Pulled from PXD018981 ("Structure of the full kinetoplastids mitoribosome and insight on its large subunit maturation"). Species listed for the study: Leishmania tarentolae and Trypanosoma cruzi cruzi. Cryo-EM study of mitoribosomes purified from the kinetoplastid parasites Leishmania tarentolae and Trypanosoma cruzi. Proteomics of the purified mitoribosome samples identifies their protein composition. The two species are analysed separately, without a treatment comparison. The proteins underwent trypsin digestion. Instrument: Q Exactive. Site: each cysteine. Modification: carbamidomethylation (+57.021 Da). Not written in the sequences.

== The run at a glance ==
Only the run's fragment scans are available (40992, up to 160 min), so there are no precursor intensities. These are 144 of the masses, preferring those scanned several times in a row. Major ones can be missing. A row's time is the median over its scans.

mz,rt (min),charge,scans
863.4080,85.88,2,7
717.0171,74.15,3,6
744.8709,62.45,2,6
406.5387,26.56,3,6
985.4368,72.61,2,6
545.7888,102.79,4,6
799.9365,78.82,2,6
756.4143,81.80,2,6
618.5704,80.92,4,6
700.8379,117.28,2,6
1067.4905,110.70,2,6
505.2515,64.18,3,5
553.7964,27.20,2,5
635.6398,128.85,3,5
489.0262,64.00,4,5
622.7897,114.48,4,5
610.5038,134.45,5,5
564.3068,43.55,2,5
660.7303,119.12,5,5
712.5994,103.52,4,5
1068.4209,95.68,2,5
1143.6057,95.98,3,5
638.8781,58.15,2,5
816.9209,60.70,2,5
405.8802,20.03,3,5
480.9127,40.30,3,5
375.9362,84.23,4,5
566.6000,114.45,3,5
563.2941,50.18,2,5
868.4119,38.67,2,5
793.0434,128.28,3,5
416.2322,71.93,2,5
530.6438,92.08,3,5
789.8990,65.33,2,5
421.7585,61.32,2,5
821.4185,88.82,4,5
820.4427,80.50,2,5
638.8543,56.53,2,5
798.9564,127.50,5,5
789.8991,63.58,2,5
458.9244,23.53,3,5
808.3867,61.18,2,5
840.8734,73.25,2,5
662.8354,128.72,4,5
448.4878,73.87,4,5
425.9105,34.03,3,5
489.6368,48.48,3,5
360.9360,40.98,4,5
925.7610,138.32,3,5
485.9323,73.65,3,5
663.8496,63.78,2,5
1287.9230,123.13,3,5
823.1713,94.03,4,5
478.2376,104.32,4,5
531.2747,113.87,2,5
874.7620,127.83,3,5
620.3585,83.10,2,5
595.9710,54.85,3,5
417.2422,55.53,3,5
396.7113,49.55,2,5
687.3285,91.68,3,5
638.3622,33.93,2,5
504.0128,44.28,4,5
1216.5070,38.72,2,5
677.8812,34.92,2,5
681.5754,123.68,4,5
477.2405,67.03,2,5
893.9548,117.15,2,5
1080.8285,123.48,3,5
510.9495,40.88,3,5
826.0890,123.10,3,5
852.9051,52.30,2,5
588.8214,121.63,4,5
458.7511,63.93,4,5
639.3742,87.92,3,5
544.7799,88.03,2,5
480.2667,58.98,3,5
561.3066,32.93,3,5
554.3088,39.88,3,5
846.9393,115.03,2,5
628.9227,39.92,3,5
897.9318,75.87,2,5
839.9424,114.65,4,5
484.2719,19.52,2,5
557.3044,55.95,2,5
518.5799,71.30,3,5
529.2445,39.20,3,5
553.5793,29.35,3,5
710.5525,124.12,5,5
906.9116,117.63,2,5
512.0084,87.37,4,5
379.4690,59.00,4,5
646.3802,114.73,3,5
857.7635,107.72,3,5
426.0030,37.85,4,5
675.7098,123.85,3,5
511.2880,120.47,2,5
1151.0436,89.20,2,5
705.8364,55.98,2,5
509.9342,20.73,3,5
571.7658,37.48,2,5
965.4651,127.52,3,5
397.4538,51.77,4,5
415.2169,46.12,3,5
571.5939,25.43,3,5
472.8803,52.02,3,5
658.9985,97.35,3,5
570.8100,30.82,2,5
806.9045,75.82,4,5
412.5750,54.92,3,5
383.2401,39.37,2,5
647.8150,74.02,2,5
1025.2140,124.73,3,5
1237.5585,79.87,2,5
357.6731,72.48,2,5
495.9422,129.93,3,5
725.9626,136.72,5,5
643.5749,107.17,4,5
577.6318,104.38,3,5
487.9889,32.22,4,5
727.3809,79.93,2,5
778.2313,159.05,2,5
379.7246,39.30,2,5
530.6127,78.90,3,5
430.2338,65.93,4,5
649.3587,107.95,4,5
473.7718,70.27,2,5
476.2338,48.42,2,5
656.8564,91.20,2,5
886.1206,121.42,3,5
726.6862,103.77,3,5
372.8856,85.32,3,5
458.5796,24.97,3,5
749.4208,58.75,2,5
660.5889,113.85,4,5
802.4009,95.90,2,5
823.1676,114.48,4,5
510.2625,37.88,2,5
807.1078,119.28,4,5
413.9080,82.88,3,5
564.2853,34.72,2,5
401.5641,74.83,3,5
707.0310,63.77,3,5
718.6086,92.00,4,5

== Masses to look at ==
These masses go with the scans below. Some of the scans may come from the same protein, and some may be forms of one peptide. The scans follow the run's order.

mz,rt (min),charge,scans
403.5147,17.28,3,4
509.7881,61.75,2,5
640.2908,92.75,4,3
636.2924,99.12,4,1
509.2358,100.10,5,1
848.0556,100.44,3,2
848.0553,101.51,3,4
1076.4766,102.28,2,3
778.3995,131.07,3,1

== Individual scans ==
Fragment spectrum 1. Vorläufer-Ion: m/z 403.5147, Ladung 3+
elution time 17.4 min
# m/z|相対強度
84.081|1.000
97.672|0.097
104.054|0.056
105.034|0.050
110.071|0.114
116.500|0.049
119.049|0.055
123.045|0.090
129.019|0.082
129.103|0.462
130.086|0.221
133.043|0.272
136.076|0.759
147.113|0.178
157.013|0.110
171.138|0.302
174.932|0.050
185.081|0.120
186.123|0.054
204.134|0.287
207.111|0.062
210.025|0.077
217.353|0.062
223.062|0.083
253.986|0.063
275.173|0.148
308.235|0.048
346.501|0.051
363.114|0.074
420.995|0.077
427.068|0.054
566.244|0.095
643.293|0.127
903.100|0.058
Possible peptides:
#1 YARDHCMAGK (90%)
Fragment matches: y1 147.11; y2 204.13; y3 275.17; y5 566.24; b5 643.29; y1-H2O 129.10; y1-NH3 130.09; y2-H2O 186.12; a2 207.11; int(CMA) 363.11; imm(K-NH3) 84.08; imm(M) 104.05; imm(H) 110.07; imm(C(cam)) 133.04; imm(Y) 136.08

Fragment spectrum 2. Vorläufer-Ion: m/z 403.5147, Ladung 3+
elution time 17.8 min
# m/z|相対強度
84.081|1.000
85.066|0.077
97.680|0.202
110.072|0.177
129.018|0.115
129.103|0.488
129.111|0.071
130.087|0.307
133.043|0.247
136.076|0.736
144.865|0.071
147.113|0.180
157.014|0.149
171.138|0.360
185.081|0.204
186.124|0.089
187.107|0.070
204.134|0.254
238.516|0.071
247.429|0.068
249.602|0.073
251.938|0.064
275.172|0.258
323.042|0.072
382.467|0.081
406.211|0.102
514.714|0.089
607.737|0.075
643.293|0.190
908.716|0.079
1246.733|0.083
Same precursor as scan 1 and at about the same time. The peaks in common include that scan's b5, y1, y2 and y3.
Possible peptides:
#1 YARDHCMAGK (99%)
Fragment matches: y1 147.11; y2 204.13; y3 275.17; y4 406.21; b5 643.29; y1-H2O 129.10; y1-NH3 130.09; y2-H2O 186.12; y2-NH3 187.11; imm(K-NH3) 84.08; imm(H) 110.07; imm(C(cam)) 133.04; imm(Y) 136.08

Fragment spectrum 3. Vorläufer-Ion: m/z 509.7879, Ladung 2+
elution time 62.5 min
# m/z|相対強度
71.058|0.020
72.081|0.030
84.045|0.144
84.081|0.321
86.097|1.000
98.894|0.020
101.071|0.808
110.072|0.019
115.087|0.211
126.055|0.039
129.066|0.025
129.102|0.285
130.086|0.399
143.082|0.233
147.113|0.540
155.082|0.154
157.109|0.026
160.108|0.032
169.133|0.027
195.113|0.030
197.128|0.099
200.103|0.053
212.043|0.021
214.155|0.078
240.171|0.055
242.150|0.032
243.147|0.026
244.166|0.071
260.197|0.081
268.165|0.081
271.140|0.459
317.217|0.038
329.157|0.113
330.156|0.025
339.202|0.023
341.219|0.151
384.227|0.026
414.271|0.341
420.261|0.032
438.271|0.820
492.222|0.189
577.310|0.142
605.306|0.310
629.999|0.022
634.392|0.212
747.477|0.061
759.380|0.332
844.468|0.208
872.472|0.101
Possible peptides:
#1 RGDYIPGIK (99%)
Fragment matches: y1 147.11; y2 260.20; y3 317.22; y4 414.27; b3 329.16; b4 492.22; b5 605.31; b7 759.38; b8 872.47; y1-H2O 129.10; y1-NH3 130.09; a5 577.31; a8 844.47; int(PG) 155.08; int(IPG) 268.17; imm(K-NH3) 84.08; imm(L/I) 86.10

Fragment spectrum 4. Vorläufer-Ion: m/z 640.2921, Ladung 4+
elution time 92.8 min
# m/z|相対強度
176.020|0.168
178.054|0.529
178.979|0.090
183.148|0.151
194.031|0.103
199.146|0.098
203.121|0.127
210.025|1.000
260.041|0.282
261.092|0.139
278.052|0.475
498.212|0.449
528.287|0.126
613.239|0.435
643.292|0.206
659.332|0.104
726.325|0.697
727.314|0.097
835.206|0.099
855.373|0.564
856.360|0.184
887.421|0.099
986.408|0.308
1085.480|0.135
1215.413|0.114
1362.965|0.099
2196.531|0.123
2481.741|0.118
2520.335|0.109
Possible peptides:
#1 YARDHCM[Oxidation]AGKGPIVMELDCYR (90%)
Fragment matches: y3 498.21; y4 613.24; y5 726.33; y6 855.37; y7 986.41; y8 1085.48; b5 643.29

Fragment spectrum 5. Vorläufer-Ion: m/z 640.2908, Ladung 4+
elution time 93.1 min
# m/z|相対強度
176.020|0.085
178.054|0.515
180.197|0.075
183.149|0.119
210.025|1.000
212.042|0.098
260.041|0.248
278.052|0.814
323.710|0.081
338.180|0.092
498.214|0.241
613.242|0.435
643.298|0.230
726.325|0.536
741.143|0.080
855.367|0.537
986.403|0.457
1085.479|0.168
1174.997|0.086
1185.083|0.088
The same precursor as scan 4 and at about the same time. Shared peaks include that scan's b5, y3, y4, y5, y6, y7 and y8.
Possible peptides:
#1 YARDHCM[Oxidation]AGKGPIVMELDCYR (90%)
Fragment matches: y2 338.18; y3 498.21; y4 613.24; y5 726.33; y6 855.37; y7 986.40; y8 1085.48; b5 643.30

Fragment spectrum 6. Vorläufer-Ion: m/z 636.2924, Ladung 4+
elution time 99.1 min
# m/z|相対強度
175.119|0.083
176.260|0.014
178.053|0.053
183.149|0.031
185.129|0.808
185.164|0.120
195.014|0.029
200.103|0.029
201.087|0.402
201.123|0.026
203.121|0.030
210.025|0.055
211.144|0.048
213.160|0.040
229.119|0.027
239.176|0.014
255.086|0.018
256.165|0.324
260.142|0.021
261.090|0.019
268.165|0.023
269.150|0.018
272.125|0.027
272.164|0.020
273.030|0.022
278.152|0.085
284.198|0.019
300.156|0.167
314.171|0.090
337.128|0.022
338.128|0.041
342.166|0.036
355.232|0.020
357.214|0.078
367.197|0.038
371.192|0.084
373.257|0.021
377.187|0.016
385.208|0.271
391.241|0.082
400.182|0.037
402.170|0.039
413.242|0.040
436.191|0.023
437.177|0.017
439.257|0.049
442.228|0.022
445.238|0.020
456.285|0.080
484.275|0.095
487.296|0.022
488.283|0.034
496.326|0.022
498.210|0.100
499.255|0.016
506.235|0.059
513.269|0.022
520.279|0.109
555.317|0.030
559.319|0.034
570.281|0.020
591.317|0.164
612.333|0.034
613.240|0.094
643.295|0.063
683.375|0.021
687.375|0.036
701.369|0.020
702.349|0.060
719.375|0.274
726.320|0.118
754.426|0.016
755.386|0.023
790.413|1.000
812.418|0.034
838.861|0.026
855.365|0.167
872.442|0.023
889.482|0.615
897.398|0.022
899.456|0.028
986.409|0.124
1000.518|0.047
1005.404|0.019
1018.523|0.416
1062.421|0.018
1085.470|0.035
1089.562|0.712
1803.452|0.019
Against scan 5, this peptide measures about 15.99 Da lighter. Shared peaks include that scan's b5, y3, y4, y5, y6, y7 and y8.
Possible peptides:
#1 YARDHCMAGKGPIVMELDCYR (90%)
Fragment matches: y1 175.12; y3 498.21; y4 613.24; y5 726.32; y6 855.37; y7 986.41; y8 1085.47; b4 506.24; b5 643.30; b6++ 402.17; b8 1005.40; b9 1062.42

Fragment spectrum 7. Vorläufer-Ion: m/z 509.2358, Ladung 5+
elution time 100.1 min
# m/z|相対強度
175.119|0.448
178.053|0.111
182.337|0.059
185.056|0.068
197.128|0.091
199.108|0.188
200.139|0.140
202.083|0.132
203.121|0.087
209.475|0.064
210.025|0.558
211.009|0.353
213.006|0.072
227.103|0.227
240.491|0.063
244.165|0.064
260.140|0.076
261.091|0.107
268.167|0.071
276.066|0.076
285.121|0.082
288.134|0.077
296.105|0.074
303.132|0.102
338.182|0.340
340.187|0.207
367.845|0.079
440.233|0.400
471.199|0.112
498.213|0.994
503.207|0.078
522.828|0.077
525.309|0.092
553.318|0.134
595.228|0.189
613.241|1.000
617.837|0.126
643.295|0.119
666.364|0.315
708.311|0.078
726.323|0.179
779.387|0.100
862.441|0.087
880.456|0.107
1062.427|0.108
Same neutral mass as scan 6, at another charge. Recurring here: scan 6's b5, b9, y1, y3, y4 and y5.
Possible peptides:
#1 YARDHCMAGKGPIVMELDCYR (90%)
Fragment matches: y1 175.12; y2 338.18; y3 498.21; y4 613.24; y5 726.32; b5 643.30; b8++ 503.21; b9 1062.43; y4-H2O 595.23; y5-H2O 708.31; int(ME) 261.09; int(GPI) 268.17; int(DC) 276.07

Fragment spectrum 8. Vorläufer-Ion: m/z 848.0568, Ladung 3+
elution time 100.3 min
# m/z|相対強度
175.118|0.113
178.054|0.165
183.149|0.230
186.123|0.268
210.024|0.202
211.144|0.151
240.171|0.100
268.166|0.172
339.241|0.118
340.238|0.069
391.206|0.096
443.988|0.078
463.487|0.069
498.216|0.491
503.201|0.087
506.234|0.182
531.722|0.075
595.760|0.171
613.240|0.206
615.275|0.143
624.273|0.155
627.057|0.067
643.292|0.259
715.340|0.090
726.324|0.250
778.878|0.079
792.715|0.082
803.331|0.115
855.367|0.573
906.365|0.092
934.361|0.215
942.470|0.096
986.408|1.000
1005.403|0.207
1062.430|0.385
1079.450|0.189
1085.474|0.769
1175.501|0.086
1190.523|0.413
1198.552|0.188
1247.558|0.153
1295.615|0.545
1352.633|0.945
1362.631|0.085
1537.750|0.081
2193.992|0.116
The same neutral mass as scan 7, in a different charge state and at about the same time. Shared peaks include scan 7's b5, b8++, b9, y1, y3, y4 and y5.
Possible peptides:
#1 YARDHCMAGKGPIVMELDCYR (99%)
Fragment matches: y1 175.12; y3 498.22; y4 613.24; y5 726.32; y6 855.37; y7 986.41; y8 1085.47; y9 1198.55; y10 1295.62; y11 1352.63; y13 1537.75; b3 391.21; b4 506.23; b5 643.29; b6 803.33; b7 934.36; b8 1005.40; b8++ 503.20; b9 1062.43; b9++ 531.72; b10 1190.52; b10++ 595.76; b11 1247.56; b11++ 624.27; b14++ 778.88; b11-H2O++ 615.28; b20-H2O++ 1175.50; a7 906.37; int(PI-CO) 183.15; int(GK) 186.12; int(PI) 211.14; int(GPI) 268.17

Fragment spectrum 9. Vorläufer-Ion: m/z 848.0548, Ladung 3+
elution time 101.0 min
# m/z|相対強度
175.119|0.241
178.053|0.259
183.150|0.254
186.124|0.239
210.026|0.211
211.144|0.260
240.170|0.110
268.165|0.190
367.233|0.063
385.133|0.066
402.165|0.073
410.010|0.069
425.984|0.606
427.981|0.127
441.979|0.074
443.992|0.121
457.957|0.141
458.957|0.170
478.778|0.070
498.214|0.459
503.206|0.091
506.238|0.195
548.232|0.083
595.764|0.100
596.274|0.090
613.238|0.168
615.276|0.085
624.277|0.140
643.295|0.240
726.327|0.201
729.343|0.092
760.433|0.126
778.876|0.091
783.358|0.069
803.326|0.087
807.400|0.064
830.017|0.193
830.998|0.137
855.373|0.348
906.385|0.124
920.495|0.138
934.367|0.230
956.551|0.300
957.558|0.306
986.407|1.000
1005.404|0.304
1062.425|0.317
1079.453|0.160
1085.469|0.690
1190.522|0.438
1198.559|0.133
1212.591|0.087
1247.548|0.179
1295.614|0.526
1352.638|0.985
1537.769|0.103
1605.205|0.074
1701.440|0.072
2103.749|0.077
The same neutral mass as scan 7, at another charge. Shared peaks include that scan's b5, b8++, b9, y1, y3, y4 and y5.
Possible peptides:
#1 YARDHCMAGKGPIVMELDCYR (99%)
Fragment matches: y1 175.12; y3 498.21; y4 613.24; y5 726.33; y6 855.37; y7 986.41; y8 1085.47; y9 1198.56; y10 1295.61; y11 1352.64; b4 506.24; b5 643.30; b6 803.33; b6++ 402.17; b7 934.37; b8 1005.40; b8++ 503.21; b9 1062.43; b10 1190.52; b10++ 595.76; b11 1247.55; b11++ 624.28; b13++ 729.34; b14++ 778.88; b11-H2O++ 615.28; int(PI-CO) 183.15; int(GK) 186.12; int(PI) 211.14; int(GPI) 268.17; int(GPIV) 367.23

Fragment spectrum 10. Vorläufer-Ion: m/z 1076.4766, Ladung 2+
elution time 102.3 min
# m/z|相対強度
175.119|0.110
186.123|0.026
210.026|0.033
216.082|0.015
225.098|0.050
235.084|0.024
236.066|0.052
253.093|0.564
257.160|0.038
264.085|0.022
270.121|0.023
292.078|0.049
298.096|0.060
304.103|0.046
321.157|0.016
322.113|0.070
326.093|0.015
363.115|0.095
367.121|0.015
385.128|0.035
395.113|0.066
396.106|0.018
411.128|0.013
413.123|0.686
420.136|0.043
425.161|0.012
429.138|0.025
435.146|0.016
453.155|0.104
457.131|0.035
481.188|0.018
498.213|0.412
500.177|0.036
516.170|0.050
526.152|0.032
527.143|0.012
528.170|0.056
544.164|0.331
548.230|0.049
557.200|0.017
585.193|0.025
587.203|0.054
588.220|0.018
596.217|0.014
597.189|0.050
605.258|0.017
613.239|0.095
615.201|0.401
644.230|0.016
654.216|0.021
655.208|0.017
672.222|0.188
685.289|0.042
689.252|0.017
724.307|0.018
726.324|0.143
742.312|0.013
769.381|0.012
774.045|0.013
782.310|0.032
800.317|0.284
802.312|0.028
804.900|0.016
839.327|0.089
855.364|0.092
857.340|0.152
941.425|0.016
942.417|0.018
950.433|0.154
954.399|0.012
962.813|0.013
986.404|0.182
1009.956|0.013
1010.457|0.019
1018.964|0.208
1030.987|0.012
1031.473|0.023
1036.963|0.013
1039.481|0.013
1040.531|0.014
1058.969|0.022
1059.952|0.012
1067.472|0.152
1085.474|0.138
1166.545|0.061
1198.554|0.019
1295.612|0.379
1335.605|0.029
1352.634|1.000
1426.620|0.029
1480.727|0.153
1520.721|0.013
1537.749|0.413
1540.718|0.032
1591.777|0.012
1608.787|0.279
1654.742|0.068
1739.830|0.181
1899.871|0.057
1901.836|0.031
Relative to scan 6, this peptide measures about 390.20 Da lighter. The peaks in common include that scan's y1, y3, y4, y5, y6, y7 and y8. Moved by the same mass: scan 6's b5 to 253.09 (b2 here), b8 to 615.20 (b5 here), b9 to 672.22 (b6 here).
Possible peptides:
#1 DHCMAGKGPIVMELDCYR (99%)
Fragment matches: y1 175.12; y3 498.21; y4 613.24; y5 726.32; y6 855.36; y7 986.40; y8 1085.47; y9 1198.55; y10 1295.61; y11 1352.63; y12 1480.73; y13 1537.75; y13++ 769.38; y14 1608.79; y14++ 804.90; y15 1739.83; y16 1899.87; y16++ 950.43; y17++ 1018.96; b2 253.09; b3 413.12; b4 544.16; b5 615.20; b6 672.22; b7 800.32; b8 857.34; b9 954.40; b10 1067.47; b11 1166.55; b13 1426.62; b15 1654.74; y2-NH3 321.16; y3-NH3 481.19; y4-NH3 596.22; y11-NH3 1335.61; y13-NH3 1520.72; y16-H2O++ 941.43; y17-H2O++ 1009.96; y17-NH3++ 1010.46; b2-H2O 235.08; b3-H2O 395.11; b4-H2O 526.15; b5-H2O 597.19; b6-H2O 654.22; b7-H2O 782.31; b8-H2O 839.33; a2 225.10; a3 385.13; a4 516.17; a5 587.20; a6 644.23; a10 1039.48; int(GK) 186.12; int(AGK) 257.16; int(CM-CO) 264.09; int(CM) 292.08; int(HC) 298.10; int(CMA) 363.12; int(CMAG) 420.14; int(HCM) 429.14; int(HCMA) 500.18

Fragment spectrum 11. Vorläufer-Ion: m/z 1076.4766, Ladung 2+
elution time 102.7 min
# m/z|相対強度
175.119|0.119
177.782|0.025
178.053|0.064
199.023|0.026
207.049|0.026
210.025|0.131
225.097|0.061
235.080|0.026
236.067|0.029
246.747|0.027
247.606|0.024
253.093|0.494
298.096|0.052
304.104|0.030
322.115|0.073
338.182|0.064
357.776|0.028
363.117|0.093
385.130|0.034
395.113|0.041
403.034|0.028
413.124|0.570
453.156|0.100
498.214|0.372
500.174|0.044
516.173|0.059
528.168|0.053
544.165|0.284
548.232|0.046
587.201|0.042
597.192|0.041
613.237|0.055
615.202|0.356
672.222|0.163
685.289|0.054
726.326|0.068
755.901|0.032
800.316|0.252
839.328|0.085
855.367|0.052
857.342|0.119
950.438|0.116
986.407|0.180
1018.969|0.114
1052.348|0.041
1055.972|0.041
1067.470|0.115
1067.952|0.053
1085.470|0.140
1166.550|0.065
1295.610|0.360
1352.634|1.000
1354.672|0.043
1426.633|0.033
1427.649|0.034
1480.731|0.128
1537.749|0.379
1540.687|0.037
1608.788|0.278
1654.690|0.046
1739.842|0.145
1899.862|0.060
The same precursor as scan 10 and at about the same time. Shared peaks include that scan's y11, y12, y13, y14, y15, y16, y16++ and y17++.
Possible peptides:
#1 DHCMAGKGPIVMELDCYR (99%)
Fragment matches: y1 175.12; y2 338.18; y3 498.21; y4 613.24; y5 726.33; y6 855.37; y7 986.41; y8 1085.47; y10 1295.61; y11 1352.63; y12 1480.73; y13 1537.75; y14 1608.79; y15 1739.84; y16 1899.86; y16++ 950.44; y17++ 1018.97; b2 253.09; b3 413.12; b4 544.17; b5 615.20; b6 672.22; b7 800.32; b8 857.34; b10 1067.47; b11 1166.55; b13 1426.63; b2-H2O 235.08; b3-H2O 395.11; b5-H2O 597.19; b8-H2O 839.33; a2 225.10; a3 385.13; a4 516.17; prec-NH3++ 1067.95; int(HC) 298.10; int(CMA) 363.12; int(HCMA) 500.17

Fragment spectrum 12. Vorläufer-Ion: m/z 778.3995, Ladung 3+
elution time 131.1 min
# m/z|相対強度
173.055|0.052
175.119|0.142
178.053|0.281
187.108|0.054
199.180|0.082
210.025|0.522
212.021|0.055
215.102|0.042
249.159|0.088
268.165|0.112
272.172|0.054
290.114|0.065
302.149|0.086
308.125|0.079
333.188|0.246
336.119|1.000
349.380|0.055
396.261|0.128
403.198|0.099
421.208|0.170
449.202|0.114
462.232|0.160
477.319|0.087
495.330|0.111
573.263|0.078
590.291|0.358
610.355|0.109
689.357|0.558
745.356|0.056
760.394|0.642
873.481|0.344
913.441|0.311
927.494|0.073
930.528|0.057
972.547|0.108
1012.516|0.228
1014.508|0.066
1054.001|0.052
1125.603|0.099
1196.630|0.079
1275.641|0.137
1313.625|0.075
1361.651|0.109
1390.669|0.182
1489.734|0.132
Possible peptides:
#1 GDYIPGIKVDGMDVLAVQEGTR (99%)
Fragment matches: y1 175.12; y3 333.19; y4 462.23; y5 590.29; y6 689.36; y7 760.39; y8 873.48; y9 972.55; y12 1275.64; y13 1390.67; y14 1489.73; b2 173.06; b3 336.12; b4 449.20; b13 1361.65; y5-NH3 573.26; a3 308.13; a4 421.21; int(VD-CO) 187.11; int(VD) 215.10; int(IPG) 268.17; int(PGIK) 396.26; int(PGIKV) 495.33; int(PGIKVD) 610.36

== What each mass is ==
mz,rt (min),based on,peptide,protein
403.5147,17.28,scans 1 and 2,YARDHCMAGK,pyruvate dehydrogenase (acetyl-transferring) (A0A640KF87)
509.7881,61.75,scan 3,RGDYIPGIK,pyruvate dehydrogenase (acetyl-transferring) (A0A640KF87)
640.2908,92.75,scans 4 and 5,YARDHCM[Oxidation]AGKGPIVMELDCYR,pyruvate dehydrogenase (acetyl-transferring) (A0A640KF87)
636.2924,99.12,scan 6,YARDHCMAGKGPIVMELDCYR,pyruvate dehydrogenase (acetyl-transferring) (A0A640KF87)
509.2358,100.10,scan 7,YARDHCMAGKGPIVMELDCYR,pyruvate dehydrogenase (acetyl-transferring) (A0A640KF87)
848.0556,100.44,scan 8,YARDHCMAGKGPIVMELDCYR,pyruvate dehydrogenase (acetyl-transferring) (A0A640KF87)
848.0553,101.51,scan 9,YARDHCMAGKGPIVMELDCYR,pyruvate dehydrogenase (acetyl-transferring) (A0A640KF87)
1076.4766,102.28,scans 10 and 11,DHCMAGKGPIVMELDCYR,pyruvate dehydrogenase (acetyl-transferring) (A0A640KF87)
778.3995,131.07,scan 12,GDYIPGIKVDGMDVLAVQEGTR,pyruvate dehydrogenase (acetyl-transferring) (A0A640KF87)

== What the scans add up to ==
- Scans 1, 2, 3, 4, 5, 6, 7, 8, 9, 10, 11 and 12: 5 peptides of pyruvate dehydrogenase (acetyl-transferring) (LtaPh_1813400, A0A640KF87). These scans cover residues 236-279 of its 378 residues.